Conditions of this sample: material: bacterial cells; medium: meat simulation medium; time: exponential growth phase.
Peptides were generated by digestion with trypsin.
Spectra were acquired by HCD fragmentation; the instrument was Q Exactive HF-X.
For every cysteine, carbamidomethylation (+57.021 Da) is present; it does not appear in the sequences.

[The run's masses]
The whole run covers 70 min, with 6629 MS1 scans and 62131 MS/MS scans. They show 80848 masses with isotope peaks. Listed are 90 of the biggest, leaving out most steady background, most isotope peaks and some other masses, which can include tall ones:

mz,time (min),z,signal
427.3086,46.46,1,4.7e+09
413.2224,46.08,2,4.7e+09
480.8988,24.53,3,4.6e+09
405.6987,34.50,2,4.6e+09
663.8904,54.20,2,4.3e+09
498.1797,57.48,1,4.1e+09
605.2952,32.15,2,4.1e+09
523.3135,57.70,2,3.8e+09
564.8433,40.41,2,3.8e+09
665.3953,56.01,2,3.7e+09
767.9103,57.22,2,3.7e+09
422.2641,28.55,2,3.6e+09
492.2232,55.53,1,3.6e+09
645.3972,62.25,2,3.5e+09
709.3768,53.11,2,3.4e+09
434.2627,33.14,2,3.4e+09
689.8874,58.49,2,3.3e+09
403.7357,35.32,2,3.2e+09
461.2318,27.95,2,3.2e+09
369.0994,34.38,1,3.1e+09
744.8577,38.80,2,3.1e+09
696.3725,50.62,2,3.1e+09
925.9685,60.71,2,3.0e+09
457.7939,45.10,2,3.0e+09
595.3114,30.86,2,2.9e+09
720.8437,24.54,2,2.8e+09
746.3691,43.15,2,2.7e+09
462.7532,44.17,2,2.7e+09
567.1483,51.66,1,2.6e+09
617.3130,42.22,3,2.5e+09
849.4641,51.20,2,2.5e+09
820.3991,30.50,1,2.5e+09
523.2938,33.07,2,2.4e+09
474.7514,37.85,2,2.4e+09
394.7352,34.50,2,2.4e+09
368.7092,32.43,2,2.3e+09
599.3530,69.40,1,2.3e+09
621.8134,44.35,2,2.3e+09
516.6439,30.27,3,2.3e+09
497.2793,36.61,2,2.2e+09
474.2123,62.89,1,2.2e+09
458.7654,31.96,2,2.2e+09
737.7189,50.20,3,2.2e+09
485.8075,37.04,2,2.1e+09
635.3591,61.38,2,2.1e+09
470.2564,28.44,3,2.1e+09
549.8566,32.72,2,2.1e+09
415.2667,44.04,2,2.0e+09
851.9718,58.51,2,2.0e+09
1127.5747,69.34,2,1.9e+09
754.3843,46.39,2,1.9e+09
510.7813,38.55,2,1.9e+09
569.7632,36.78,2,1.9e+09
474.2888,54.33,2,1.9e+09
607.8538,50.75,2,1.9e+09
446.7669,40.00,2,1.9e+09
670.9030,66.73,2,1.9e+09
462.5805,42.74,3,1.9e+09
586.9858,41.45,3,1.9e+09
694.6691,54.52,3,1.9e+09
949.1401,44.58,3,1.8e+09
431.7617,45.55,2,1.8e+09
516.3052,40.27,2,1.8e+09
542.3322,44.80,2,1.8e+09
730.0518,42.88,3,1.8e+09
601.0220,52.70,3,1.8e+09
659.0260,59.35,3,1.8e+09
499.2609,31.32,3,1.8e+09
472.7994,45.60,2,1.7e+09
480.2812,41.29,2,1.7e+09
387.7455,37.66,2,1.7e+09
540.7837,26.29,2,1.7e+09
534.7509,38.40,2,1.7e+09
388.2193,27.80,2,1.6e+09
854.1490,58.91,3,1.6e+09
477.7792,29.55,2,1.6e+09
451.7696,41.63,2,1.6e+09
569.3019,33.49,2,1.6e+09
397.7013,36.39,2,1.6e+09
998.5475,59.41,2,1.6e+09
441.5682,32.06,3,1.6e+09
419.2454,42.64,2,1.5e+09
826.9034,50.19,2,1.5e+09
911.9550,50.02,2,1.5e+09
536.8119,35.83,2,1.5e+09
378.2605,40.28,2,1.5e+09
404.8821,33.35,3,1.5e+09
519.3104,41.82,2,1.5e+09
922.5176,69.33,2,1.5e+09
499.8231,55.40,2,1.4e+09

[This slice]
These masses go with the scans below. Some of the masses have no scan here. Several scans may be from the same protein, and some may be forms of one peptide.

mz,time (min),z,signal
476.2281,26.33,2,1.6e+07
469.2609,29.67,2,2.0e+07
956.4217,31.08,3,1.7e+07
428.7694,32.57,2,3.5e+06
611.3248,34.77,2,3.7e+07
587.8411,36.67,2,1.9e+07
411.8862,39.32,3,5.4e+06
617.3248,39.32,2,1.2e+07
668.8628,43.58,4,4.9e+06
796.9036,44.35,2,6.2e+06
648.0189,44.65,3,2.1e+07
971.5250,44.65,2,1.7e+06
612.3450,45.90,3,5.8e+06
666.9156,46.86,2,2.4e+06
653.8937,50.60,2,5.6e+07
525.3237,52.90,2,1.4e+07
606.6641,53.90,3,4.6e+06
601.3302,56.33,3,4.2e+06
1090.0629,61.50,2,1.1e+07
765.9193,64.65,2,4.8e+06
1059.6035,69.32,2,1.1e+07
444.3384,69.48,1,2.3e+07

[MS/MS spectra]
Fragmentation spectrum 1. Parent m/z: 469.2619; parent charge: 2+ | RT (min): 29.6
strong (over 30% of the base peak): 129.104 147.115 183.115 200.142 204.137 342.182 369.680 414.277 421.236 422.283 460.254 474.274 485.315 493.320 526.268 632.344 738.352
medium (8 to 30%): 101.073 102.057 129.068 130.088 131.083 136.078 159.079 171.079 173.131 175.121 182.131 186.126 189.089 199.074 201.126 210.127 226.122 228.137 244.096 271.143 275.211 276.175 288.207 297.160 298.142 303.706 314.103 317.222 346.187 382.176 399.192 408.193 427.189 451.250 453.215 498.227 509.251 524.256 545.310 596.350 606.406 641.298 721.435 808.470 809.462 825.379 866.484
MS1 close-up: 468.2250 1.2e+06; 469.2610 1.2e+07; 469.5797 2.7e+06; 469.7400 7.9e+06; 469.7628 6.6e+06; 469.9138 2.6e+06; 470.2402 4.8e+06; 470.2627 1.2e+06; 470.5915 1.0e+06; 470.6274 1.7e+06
Matched peaks:
- 147.115: y1 +K
- 275.211: y2 +K
- 422.283: y3 +F
- 493.320: y4 +A
- 606.406: y5 +L
- 303.706: y5²⁺
- 721.435: y6 +D
- 808.470: y7 +S
- 129.104: y1-H2O
- 130.088: y1-NH3
- 199.074: b2-H2O
- 314.103: b3-H2O
- 427.189: b4-H2O
- 498.227: b5-H2O
- 102.057: a1
- 189.089: a2
- 460.254: precursor-H2O²⁺
Peptide candidates:
- ESDLAFKK [99%]
Source protein: Universal stress protein (RAK27_17375, A0AAW9K0Q5)

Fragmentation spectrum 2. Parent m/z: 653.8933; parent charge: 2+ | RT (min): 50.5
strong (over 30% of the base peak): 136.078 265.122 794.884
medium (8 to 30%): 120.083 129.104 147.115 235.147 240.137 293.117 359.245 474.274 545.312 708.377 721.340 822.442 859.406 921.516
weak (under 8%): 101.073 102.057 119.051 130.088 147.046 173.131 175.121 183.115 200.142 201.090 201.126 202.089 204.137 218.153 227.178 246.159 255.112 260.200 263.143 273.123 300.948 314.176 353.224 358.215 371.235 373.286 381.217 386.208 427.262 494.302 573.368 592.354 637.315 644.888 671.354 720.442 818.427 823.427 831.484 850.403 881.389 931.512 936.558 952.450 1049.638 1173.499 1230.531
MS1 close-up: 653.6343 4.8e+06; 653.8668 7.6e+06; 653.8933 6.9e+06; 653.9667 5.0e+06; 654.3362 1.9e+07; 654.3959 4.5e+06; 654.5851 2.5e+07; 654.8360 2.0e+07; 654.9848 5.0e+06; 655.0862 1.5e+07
Matched peaks:
- 147.115: y1 +K
- 218.153: y2 +A
- 381.217: y3 +Y
- 494.302: y4 +L
- 936.558: y8
- 1049.638: y9 +L
- 371.235: b3 +EKL
- 545.312: b9²⁺
- 129.104: y1-H2O
- 130.088: y1-NH3
- 200.142: y2-H2O
- 201.126: y2-NH3
- 240.137: b2-H2O
- 353.224: b3-H2O
- 102.057: a1
- 644.888: precursor-H2O²⁺
- 136.078: imm(Y)
Peptide candidates:
- EKLDTLLLYAK [99%]
Source protein: Universal stress protein (RAK27_17375, A0AAW9K0Q5)
Probably mixed in: GTNIVTEGFQLK, 2+, precursor 653.86. Ions: y2 260.200, b3 273.123, b4 386.208, y5 592.354, y7 822.442, y8 921.516

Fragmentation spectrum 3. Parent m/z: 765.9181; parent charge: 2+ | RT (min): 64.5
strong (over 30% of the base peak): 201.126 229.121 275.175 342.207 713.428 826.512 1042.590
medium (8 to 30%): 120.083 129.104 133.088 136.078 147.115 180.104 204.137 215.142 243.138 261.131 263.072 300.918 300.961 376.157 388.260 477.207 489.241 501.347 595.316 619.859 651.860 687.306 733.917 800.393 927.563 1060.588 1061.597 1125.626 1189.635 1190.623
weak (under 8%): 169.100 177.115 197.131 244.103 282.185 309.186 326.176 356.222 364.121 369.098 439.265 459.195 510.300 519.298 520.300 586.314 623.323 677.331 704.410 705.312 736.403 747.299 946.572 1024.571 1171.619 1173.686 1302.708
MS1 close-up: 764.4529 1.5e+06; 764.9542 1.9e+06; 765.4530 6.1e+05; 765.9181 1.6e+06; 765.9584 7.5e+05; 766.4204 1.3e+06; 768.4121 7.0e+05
Matched peaks:
- 147.115: y1 +K
- 204.137: y2 +G
- 275.175: y3 +A
- 388.260: y4 +L
- 501.347: y5 +L
- 713.428: y7 +PD
- 826.512: y8 +L
- 927.563: y9 +T
- 1042.590: y10 +D
- 1189.635: y11 +M(+15.99)
- 595.316: y11²⁺
- 1302.708: y12 +L
- 651.860: y12²⁺
- 229.121: b2 +DL
- 342.207: b3 +L
- 489.241: b4 +M(+15.99)
- 129.104: y1-H2O
- 1024.571: y10-H2O
- 1125.626: y11-CH4SO
- 1171.619: y11-H2O
- 586.314: y11-H2O²⁺
- 619.859: y12-CH4SO²⁺
- 687.306: b6-H2O
- 800.393: b7-H2O
- 201.126: a2
- 733.917: precursor-CH4SO²⁺
- 197.131: internal TL-H2O
- 215.142: internal TL
- 261.131: internal LM(+15.99)
- 263.072: internal M(+15.99)D
- 326.176: internal LPD
- 364.121: internal M(+15.99)DT
- 376.157: internal LM(+15.99)D
- 477.207: internal LM(+15.99)DT
- 510.300: internal PDLLA
Peptide candidates:
- DLLM(+15.99)DTLPDLLAGK [99%]
Source protein: Methionyl-tRNA formyltransferase (fmt, A0AAW9KB52)

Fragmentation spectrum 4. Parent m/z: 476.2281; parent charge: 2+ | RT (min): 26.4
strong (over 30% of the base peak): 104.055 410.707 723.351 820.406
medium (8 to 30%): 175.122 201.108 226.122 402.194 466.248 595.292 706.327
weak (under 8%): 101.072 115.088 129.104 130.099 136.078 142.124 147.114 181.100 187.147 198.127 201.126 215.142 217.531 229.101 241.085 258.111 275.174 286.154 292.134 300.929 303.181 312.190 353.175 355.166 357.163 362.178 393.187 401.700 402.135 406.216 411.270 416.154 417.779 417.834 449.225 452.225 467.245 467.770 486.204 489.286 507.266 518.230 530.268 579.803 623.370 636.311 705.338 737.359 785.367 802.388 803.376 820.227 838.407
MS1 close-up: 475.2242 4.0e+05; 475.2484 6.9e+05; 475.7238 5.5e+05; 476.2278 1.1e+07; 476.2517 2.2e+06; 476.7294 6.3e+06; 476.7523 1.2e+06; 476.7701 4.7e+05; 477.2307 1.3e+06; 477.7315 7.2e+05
Matched peaks:
- 175.122: y1 +R
- 303.181: y2 +Q
- 466.248: y3 +Y
- 595.292: y4 +E
- 723.351: y5 +Q
- 362.178: y5²⁺
- 820.406: y6 +P
- 410.707: y6²⁺
- 229.101: b2 +MP
- 357.163: b3 +Q
- 486.204: b4 +E
- 286.154: y2-NH3
- 449.225: y3-NH3
- 705.338: y5-H2O
- 706.327: y5-NH3
- 353.175: y5-H2O²⁺
- 802.388: y6-H2O
- 803.376: y6-NH3
- 401.700: y6-H2O²⁺
- 402.194: y6-NH3²⁺
- 201.108: a2
- 198.127: internal PQ-CO
- 226.122: internal PQ
- 258.111: internal QE
- 292.134: internal YQ
- 355.166: internal PQE
- 518.230: internal PQEY
- 101.072: imm(Q)
- 104.055: imm(M)
- 136.078: imm(Y)
Peptide candidates:
- MPQEYQR [99%]
Source protein: Universal stress protein (RAK27_17375, A0AAW9K0Q5)

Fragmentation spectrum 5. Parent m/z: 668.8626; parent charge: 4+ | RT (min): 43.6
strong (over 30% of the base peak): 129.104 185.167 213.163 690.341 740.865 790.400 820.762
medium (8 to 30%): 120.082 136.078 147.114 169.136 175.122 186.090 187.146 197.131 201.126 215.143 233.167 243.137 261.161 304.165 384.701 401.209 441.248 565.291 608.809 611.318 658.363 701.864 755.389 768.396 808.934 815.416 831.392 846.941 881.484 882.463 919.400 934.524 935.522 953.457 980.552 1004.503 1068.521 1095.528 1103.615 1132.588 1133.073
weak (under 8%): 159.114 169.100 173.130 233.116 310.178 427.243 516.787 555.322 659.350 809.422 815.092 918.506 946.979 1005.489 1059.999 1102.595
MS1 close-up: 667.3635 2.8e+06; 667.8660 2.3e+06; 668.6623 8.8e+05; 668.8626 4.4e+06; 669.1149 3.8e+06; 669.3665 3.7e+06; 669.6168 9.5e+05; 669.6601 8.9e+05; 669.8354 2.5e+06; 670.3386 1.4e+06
Matched peaks:
- 175.122: y1 +R
- 304.165: y2 +E
- 565.291: y9²⁺
- 608.809: y10²⁺ +S
- 690.341: y11²⁺ +Y
- 740.865: y12²⁺ +T
- 790.400: y13²⁺ +V
- 846.941: y14²⁺ +L
- 882.463: y15²⁺ +A
- 946.979: y16²⁺ +E
- 1004.503: y17²⁺ +D
- 1068.521: y18²⁺ +Q
- 755.389: y19³⁺ +K
- 820.762: y21³⁺ +PV
- 213.163: b2 +IV
- 980.552: b9
- 934.524: b17²⁺
- 185.167: a2
- 169.136: internal VP-CO
- 173.130: internal VT-CO
- 197.131: internal VP
- 201.126: internal VT
- 136.078: imm(Y)
Peptide candidates:
- IVPVKQDEALVTYSPNISREEER [99%]
Source protein: Methionyl-tRNA formyltransferase (fmt, A0AAW9KB52)

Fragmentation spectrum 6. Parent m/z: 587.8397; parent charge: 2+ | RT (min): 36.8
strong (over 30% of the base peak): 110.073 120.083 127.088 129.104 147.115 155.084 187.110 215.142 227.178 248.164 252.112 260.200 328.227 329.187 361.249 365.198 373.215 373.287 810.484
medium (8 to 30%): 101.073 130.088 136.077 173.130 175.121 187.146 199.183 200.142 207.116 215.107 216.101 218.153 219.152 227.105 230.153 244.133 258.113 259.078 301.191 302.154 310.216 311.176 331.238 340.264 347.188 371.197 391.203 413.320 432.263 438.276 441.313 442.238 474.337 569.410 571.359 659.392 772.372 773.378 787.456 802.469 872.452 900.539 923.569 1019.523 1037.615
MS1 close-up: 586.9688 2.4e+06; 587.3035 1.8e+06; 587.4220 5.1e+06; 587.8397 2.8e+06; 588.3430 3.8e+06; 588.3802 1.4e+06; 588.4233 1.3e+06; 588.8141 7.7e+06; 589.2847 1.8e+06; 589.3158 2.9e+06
Matched peaks:
- 147.115: y1 +K
- 373.215: y3 +PE
- 810.484: y7
- 923.569: y8 +I
- 1037.615: y9 +N
- 252.112: b2 +HN
- 365.198: b3 +I
- 802.469: b7
- 129.104: y1-H2O
- 130.088: y1-NH3
- 347.188: b3-H2O
- 310.216: internal IPV
- 438.276: internal PVLQ
- 101.073: imm(Q)
- 110.073: imm(H)
Peptide candidates:
- HNIPVLQPEK [99%]
Source protein: Methionyl-tRNA formyltransferase (fmt, A0AAW9KB52)
Probably mixed in: EM(+15.99)IQNISAVR, 2+, precursor 588.81. Ions: y1 175.121, y4 432.263, y6 659.392, y7 787.456, y8 900.539

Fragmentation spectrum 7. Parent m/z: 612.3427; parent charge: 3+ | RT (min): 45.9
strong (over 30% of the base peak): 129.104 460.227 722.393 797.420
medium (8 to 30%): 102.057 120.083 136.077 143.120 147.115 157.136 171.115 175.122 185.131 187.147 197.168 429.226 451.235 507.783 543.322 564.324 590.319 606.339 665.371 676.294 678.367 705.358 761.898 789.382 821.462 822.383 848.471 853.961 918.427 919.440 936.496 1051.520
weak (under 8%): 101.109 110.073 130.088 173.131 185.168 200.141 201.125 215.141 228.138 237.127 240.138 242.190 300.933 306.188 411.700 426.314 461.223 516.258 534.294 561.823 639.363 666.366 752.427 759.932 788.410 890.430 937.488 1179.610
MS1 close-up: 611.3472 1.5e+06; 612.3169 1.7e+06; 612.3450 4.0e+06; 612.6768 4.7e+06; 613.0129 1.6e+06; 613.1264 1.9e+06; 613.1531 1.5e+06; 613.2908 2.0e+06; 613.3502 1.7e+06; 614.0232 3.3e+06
Matched peaks:
- 175.122: y1 +R
- 451.235: y3 +FE
- 564.324: y4 +L
- 665.371: y5 +T
- 722.393: y6 +G
- 821.462: y7 +V
- 936.496: y8 +D
- 1051.520: y9 +D
- 1179.610: y10 +K
- 705.358: y12²⁺ +TE
- 761.898: y13²⁺ +I
- 797.420: y14²⁺ +A
- 853.961: y15²⁺ +L
- 242.190: b2 +KL
- 426.314: b4 +AI
- 507.783: b9²⁺
- 788.410: y14-H2O²⁺
- 101.109: a1
- 606.339: precursor-H2O³⁺
- 157.136: internal LA-CO
- 185.131: internal LA
- 187.147: internal IT-CO
- 215.141: internal IT
- 102.057: imm(E)
- 120.083: imm(F)
Peptide candidates:
- KLAITEKDDVGTLFER [99%]
Source protein: Methionyl-tRNA formyltransferase (fmt, A0AAW9KB52)

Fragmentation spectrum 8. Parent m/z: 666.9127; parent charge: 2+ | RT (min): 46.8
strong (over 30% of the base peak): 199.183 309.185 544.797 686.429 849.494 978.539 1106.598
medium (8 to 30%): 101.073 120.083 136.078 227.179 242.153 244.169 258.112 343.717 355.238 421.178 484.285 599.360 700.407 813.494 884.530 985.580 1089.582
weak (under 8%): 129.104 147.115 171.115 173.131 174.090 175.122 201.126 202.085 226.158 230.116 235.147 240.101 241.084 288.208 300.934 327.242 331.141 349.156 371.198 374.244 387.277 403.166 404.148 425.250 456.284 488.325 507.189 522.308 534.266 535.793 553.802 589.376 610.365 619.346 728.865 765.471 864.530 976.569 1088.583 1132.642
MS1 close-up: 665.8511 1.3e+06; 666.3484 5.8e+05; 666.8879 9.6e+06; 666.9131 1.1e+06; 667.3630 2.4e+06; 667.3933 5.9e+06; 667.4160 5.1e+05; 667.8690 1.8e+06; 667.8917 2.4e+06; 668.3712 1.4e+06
Matched peaks:
- 147.115: y1 +K
- 244.169: y2 +P
- 765.471: y7
- 610.365: y12²⁺
- 171.115: b2 +LG
- 242.153: b3 +A
- 355.238: b4 +I
- 976.569: b10
- 129.104: y1-H2O
- 226.158: y2-H2O
- 327.242: a4
Peptide candidates:
- LGAINVHASLLPK [90%]
Source protein: Methionyl-tRNA formyltransferase (fmt, A0AAW9KB52)
Probably mixed in: LIQEYPTTVLR, 2+, precursor 666.89. Ions: y1 175.122, b2 227.179, y2 288.208, y3 387.277, b4 484.285, y4 488.325, y5 589.376, y6 686.429, y7 849.494, y8 978.539, y9 1106.598

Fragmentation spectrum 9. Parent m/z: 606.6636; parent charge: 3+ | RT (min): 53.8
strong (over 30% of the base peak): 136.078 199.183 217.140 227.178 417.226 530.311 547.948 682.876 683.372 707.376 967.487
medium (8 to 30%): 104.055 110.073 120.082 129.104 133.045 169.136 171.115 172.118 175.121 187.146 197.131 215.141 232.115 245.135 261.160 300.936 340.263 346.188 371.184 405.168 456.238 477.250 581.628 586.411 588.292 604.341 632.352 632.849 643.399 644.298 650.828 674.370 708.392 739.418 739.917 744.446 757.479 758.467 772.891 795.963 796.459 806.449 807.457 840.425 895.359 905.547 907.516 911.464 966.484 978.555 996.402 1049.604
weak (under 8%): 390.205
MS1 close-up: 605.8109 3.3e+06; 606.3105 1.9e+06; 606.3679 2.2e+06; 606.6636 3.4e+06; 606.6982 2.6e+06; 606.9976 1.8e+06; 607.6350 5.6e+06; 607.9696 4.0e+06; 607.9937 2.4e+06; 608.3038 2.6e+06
Matched peaks:
- 175.121: y1 +R
- 346.188: y3 +GN
- 417.226: y4 +A
- 530.311: y5 +L
- 643.399: y6 +L
- 744.446: y7 +T
- 907.516: y8 +Y
- 978.555: y9 +A
- 807.457: y14²⁺
- 644.298: b5
- 371.184: b6²⁺ +P
- 840.425: b7 +V
- 911.464: b8 +A
- 456.238: b8²⁺
- 588.292: b10²⁺ +YT
- 104.055: imm(M)
- 136.078: imm(Y)
Peptide candidates:
- GM(+15.99)RPWPVAYTLLAGNR [99%]
Source protein: Methionyl-tRNA formyltransferase (fmt, A0AAW9KB52)

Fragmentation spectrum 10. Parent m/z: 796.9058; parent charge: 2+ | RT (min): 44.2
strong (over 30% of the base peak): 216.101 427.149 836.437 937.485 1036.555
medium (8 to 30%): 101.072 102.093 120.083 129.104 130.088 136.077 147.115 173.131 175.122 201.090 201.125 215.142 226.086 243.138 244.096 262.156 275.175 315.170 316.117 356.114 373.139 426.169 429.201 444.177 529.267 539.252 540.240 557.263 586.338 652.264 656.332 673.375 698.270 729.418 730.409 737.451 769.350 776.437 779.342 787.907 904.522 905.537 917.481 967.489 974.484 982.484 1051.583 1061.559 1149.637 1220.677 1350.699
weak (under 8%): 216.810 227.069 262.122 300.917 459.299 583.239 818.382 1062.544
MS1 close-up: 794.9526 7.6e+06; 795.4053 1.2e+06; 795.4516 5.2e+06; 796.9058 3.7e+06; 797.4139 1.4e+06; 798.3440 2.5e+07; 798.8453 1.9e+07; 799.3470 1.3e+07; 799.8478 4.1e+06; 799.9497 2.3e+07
Matched peaks:
- 175.122: y1 +R
- 262.156: y2 +S
- 586.338: y5 +PNI
- 673.375: y6 +S
- 836.437: y7 +Y
- 937.485: y8 +T
- 1036.555: y9 +V
- 1149.637: y10 +L
- 1220.677: y11 +A
- 244.096: b2 +QD
- 373.139: b3 +E
- 444.177: b4 +A
- 557.263: b5 +L
- 656.332: b6 +V
- 226.086: b2-H2O
- 227.069: b2-NH3
- 356.114: b3-NH3
- 426.169: b4-H2O
- 427.149: b4-NH3
- 539.252: b5-H2O
- 540.240: b5-NH3
- 101.072: a1
- 216.101: a2
- 529.267: a5
- 787.907: precursor-H2O²⁺
- 173.131: internal VT-CO
- 201.090: internal EA
- 201.125: internal VT
- 315.170: internal NIS
- 316.117: internal DEA
- 429.201: internal DEAL
- 136.077: imm(Y)
Peptide candidates:
- QDEALVTYSPNISR [90%]
Source protein: Methionyl-tRNA formyltransferase (fmt, A0AAW9KB52)
Probably mixed in: LEGNQFQAM(+15.99)VAIGAK, 2+, precursor 796.93. Ions: y1 147.115, b2 243.138, y3 275.175, y5 459.299, y8 776.437, y13 1350.699

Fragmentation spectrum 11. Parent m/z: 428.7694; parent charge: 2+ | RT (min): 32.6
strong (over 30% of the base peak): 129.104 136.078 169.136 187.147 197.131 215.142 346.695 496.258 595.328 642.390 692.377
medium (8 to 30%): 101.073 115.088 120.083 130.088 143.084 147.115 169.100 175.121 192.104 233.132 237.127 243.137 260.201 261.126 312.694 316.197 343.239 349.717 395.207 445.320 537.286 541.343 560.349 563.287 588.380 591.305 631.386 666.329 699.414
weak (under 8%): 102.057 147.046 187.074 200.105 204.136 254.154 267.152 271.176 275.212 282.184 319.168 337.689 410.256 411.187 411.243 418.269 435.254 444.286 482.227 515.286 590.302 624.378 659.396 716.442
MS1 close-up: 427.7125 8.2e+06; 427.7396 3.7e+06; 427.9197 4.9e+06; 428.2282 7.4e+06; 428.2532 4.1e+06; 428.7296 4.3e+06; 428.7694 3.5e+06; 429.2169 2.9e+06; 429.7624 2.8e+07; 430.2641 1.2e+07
Matched peaks:
- 147.115: y1 +K
- 343.239: y3 +PV
- 444.286: y4 +T
- 541.343: y5 +P
- 271.176: y5²⁺
- 642.390: y6 +T
- 215.142: b2 +TL
- 129.104: y1-H2O
- 130.088: y1-NH3
- 624.378: y6-H2O
- 312.694: y6-H2O²⁺
- 197.131: b2-H2O
- 187.147: a2
Peptide candidates:
- TLTPTPVK [85%]
Source protein: Methionyl-tRNA formyltransferase (fmt, A0AAW9KB52)

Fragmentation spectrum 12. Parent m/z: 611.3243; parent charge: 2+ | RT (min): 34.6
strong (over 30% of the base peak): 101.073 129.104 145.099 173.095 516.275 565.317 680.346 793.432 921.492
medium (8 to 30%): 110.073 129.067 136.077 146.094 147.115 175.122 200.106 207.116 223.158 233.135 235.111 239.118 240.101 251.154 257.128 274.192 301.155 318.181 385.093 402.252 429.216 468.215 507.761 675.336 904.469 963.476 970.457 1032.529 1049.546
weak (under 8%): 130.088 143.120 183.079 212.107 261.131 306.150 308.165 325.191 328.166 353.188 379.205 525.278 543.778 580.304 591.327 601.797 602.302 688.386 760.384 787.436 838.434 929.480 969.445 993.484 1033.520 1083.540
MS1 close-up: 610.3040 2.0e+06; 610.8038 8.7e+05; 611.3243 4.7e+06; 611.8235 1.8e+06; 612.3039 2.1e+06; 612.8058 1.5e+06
Matched peaks:
- 175.122: y1 +R
- 274.192: y2 +V
- 402.252: y3 +Q
- 565.317: y4 +Y
- 680.346: y5 +D
- 793.432: y6 +I
- 921.492: y7 +Q
- 1049.546: y8 +Q
- 525.278: y8²⁺
- 173.095: b2 +TA
- 301.155: b3 +Q
- 429.216: b4 +Q
- 904.469: y7-NH3
- 1032.529: y8-NH3
- 516.275: y8-H2O²⁺
- 145.099: a2
- 200.106: internal AQ
- 257.128: internal QQ
- 328.166: internal AQQ
- 101.073: imm(Q)
- 136.077: imm(Y)
Peptide candidates:
- TAQQIDYQVR [99%]
Source protein: Methionyl-tRNA formyltransferase (fmt, A0AAW9KB52)

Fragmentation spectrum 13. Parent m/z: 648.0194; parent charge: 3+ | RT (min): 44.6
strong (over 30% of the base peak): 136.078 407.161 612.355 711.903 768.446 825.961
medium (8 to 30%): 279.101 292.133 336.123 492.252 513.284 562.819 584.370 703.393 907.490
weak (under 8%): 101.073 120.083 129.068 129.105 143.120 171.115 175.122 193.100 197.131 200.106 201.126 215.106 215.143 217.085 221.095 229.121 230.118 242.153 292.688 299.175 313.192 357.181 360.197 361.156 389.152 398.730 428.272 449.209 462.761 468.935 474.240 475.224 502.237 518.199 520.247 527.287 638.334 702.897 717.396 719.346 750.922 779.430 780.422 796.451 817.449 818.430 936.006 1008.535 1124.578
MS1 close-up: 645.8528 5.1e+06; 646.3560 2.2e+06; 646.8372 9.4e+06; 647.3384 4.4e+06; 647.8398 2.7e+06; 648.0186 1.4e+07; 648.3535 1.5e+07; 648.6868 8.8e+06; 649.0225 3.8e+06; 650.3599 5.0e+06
Matched peaks:
- 175.122: y1 +R
- 428.272: y4 +PVG
- 584.370: y5 +R
- 292.688: y5²⁺
- 796.451: y7 +PD
- 398.730: y7²⁺
- 462.761: y8²⁺ +Q
- 513.284: y9²⁺ +T
- 562.819: y10²⁺ +V
- 612.355: y11²⁺ +V
- 711.903: y13²⁺ +QA
- 768.446: y14²⁺ +I
- 825.961: y15²⁺ +D
- 907.490: y16²⁺ +Y
- 936.006: y17²⁺ +G
- 129.068: b2 +AG
- 292.133: b3 +Y
- 407.161: b4 +D
- 520.247: b5 +I
- 719.346: b7 +QA
- 779.430: y7-NH3
- 1008.535: y9-NH3
- 702.897: y13-H2O²⁺
- 703.393: y13-NH3²⁺
- 817.449: y15-NH3²⁺
- 389.152: b4-H2O
- 502.237: b5-H2O
- 101.073: a2
- 492.252: a5
- 143.120: internal AV-CO
- 171.115: internal AV
- 193.100: internal GY-CO
- 197.131: internal PV
- 200.106: internal QA
- 201.126: internal VT
- 221.095: internal GY
- 229.121: internal DI
- 230.118: internal TQ
- 242.153: internal IQ
- 279.101: internal YD
- 299.175: internal QAV
- 313.192: internal IQA
- 336.123: internal GYD
- 357.181: internal DIQ
- 449.209: internal GYDI
- 136.078: imm(Y)
Peptide candidates:
- AGYDIQAVVTQPDRPVGR [99%]
Source protein: Methionyl-tRNA formyltransferase (fmt, A0AAW9KB52)

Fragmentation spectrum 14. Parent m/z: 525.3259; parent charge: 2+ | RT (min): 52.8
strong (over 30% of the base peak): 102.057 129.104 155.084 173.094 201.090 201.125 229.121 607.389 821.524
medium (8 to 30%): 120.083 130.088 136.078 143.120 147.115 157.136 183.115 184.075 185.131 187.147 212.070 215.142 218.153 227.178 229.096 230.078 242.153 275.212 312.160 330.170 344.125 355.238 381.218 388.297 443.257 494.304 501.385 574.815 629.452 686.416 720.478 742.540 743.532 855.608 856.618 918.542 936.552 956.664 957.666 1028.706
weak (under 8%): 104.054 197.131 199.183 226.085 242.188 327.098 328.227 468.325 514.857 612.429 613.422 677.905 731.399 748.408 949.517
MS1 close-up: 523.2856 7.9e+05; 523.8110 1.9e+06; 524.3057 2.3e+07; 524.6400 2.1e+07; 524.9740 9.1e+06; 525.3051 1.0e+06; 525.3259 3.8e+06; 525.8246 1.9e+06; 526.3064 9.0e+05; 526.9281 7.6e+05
Relative to scan 2, the neutral mass is about 257.13 Da lighter. The peaks in common include that scan's y1, y2, y3, y4 and y8.
Matched peaks:
- 147.115: y1 +K
- 218.153: y2 +A
- 381.218: y3 +Y
- 494.304: y4 +L
- 607.389: y5 +L
- 720.478: y6 +L
- 821.524: y7 +T
- 936.552: y8 +D
- 229.121: b2 +LD
- 330.170: b3 +T
- 443.257: b4 +L
- 129.104: y1-H2O
- 130.088: y1-NH3
- 918.542: y8-H2O
- 312.160: b3-H2O
- 201.125: a2
- 328.227: internal TLL
- 136.078: imm(Y)
Peptide candidates:
- LDTLLLYAK [99%]
Source protein: Universal stress protein (RAK27_17375, A0AAW9K0Q5)
Probably mixed in: AENNDATILQLLKK, 3+, precursor 524.31. Ions: b2 201.090, y2 275.212, y3 388.297, y4 501.385, y7 855.608, y8 956.664

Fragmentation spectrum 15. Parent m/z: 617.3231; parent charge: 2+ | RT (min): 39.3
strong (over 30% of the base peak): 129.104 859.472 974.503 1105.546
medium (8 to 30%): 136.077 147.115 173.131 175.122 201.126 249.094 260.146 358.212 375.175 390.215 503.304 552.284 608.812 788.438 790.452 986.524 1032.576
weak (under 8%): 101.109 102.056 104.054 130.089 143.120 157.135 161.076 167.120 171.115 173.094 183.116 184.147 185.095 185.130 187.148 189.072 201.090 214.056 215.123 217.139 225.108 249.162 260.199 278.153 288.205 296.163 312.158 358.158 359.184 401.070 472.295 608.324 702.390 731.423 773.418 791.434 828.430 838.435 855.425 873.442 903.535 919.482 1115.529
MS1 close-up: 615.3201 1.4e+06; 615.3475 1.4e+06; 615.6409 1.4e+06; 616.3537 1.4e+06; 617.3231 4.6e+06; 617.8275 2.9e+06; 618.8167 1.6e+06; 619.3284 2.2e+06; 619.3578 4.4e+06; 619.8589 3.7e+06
Matched peaks:
- 175.122: y1 +R
- 390.215: y3 +SQ
- 503.304: y4 +L
- 788.438: y7 +GDI
- 859.472: y8 +A
- 974.503: y9 +D
- 1105.546: y10 +M
- 260.146: b2 +KM
- 375.175: b3 +D
- 101.109: a1
- 608.324: precursor-H2O²⁺
- 608.812: precursor-NH3²⁺
- 104.054: imm(M)
Peptide candidates:
- KMDAGDILSQR [99%]
Source protein: Methionyl-tRNA formyltransferase (fmt, A0AAW9KB52)

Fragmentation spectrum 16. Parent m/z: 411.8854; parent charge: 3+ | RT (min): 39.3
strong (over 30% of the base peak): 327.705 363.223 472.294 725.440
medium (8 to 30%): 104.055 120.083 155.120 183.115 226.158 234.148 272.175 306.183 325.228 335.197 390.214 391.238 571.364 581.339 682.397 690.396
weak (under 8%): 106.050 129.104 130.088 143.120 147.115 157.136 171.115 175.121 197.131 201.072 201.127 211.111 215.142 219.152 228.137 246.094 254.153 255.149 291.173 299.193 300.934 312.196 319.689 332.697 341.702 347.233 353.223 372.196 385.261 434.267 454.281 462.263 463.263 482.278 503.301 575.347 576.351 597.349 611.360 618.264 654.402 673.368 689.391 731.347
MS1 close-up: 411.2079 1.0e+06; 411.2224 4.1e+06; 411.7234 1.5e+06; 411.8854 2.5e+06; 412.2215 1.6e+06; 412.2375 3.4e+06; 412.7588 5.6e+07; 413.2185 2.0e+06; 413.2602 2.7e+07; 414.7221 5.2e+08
Same neutral mass as scan 15, at another charge and at about the same time. Shared peaks include scan 15's y1, y3 and y4.
Matched peaks:
- 175.121: y1 +R
- 390.214: y3 +SQ
- 503.301: y4 +L
- 618.264: b6
- 731.347: b7 +I
- 104.055: imm(M)
Peptide candidates:
- KMDAGDILSQR [90%]
Source protein: Methionyl-tRNA formyltransferase (fmt, A0AAW9KB52)

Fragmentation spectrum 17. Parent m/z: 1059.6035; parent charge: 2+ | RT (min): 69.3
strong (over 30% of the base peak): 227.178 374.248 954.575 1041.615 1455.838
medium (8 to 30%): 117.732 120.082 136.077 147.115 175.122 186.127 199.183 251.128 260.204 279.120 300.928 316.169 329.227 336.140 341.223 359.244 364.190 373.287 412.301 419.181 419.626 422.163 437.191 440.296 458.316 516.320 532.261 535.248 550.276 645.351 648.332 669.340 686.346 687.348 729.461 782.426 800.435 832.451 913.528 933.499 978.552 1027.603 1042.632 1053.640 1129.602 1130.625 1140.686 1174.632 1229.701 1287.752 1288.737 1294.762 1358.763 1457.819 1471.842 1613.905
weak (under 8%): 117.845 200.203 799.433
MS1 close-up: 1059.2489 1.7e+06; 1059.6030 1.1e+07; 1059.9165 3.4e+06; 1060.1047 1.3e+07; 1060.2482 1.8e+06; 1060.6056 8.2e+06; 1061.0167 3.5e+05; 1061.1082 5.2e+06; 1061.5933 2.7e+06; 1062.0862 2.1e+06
Matched peaks:
- 175.122: y1 +R
- 516.320: y4 +ELV
- 954.575: y8
- 1053.640: y9 +V
- 1140.686: y10 +S
- 1287.752: y11 +F
- 1455.838: y13 +PA
- 1613.905: y15 +GT
- 227.178: b2 +II
- 374.248: b3 +F
- 645.351: b6-H2O
- 199.183: a2
- 316.169: internal PAF
- 336.140: internal FMG
- 437.191: internal FMGT
- 120.082: imm(F)
Peptide candidates:
- IIFMGTPAFSVPILDELVR [99%]
Source protein: Methionyl-tRNA formyltransferase (fmt, A0AAW9KB52)

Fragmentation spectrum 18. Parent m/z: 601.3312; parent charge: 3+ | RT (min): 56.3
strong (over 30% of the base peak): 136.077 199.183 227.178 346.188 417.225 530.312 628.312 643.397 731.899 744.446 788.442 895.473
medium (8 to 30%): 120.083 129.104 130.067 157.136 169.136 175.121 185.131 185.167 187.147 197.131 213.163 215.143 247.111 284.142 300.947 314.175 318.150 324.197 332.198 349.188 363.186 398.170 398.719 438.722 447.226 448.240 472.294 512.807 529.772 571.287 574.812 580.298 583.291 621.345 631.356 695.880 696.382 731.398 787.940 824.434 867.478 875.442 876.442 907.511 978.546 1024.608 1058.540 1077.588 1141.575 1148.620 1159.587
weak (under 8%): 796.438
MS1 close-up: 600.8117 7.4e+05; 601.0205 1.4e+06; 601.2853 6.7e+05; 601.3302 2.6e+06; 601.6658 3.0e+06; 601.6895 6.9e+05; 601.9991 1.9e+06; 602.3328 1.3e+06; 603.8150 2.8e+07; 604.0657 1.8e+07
Against scan 9, this peptide measures about 16.00 Da lighter. The peaks in common include scan 9's y1, y3, y4, y5, y6, y7, y8 and y9. Moved by the same mass, divided by the ion's charge: scan 9's b5 to 628.312, b6²⁺ to 363.186, b7 to 824.434, b8 to 895.473, b8²⁺ to 448.240.
Matched peaks:
- 175.121: y1 +R
- 346.188: y3 +GN
- 417.225: y4 +A
- 530.312: y5 +L
- 643.397: y6 +L
- 744.446: y7 +T
- 907.511: y8 +Y
- 978.546: y9 +A
- 628.312: b5
- 363.186: b6²⁺ +P
- 824.434: b7 +V
- 895.473: b8 +A
- 448.240: b8²⁺
- 1058.540: b9 +Y
- 529.772: b9²⁺
- 1159.587: b10 +T
- 580.298: b10²⁺
- 1141.575: b10-H2O
- 571.287: b10-H2O²⁺
- 796.438: a7
- 867.478: a8
- 157.136: internal LA-CO
- 169.136: internal PV-CO
- 185.131: internal LA
- 187.147: internal TL-CO
- 197.131: internal PV
- 199.183: internal LL-CO
- 215.143: internal TL
- 227.178: internal LL
- 284.142: internal PW
- 136.077: imm(Y)
Peptide candidates:
- GMRPWPVAYTLLAGNR [99%]
Source protein: Methionyl-tRNA formyltransferase (fmt, A0AAW9KB52)

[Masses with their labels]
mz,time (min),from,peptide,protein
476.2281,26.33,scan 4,MPQEYQR,Universal stress protein (A0AAW9K0Q5)
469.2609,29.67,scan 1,ESDLAFKK,Universal stress protein (A0AAW9K0Q5)
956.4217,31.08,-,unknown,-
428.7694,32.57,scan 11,TLTPTPVK,fmt
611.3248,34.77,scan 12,TAQQIDYQVR,fmt
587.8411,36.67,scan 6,HNIPVLQPEK,fmt
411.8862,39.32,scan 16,KMDAGDILSQR,fmt
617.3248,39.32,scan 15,KMDAGDILSQR,fmt
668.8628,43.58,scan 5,IVPVKQDEALVTYSPNISREEER,fmt
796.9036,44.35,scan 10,QDEALVTYSPNISR,fmt
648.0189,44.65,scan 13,AGYDIQAVVTQPDRPVGR,fmt
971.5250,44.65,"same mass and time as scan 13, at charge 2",AGYDIQAVVTQPDRPVGR,fmt
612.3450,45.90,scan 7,KLAITEKDDVGTLFER,fmt
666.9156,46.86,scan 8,LGAINVHASLLPK,fmt
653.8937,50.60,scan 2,EKLDTLLLYAK,Universal stress protein (A0AAW9K0Q5)
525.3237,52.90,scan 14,LDTLLLYAK,Universal stress protein (A0AAW9K0Q5)
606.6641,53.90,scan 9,GM(+15.99)RPWPVAYTLLAGNR,fmt
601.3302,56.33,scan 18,GMRPWPVAYTLLAGNR,fmt
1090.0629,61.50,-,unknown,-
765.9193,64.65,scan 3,DLLM(+15.99)DTLPDLLAGK,fmt
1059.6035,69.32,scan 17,IIFMGTPAFSVPILDELVR,fmt
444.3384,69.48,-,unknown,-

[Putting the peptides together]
- Scans 1, 2, 4 and 14: 4 peptides of Universal stress protein (RAK27_17375, A0AAW9K0Q5). These scans cover residues 1-7, 17-24 and 71-81 of its 153 residues.
- Scans 3, 5, 6, 7, 8, 9, 10, 11, 12, 13, 15, 16, 17 and 18: 12 peptides of Methionyl-tRNA formyltransferase (fmt, A0AAW9KB52). These scans cover residues 4-40, 43-50, 56-65, 102-114, 142-168, 175-211 and 217-242 of its 317 residues.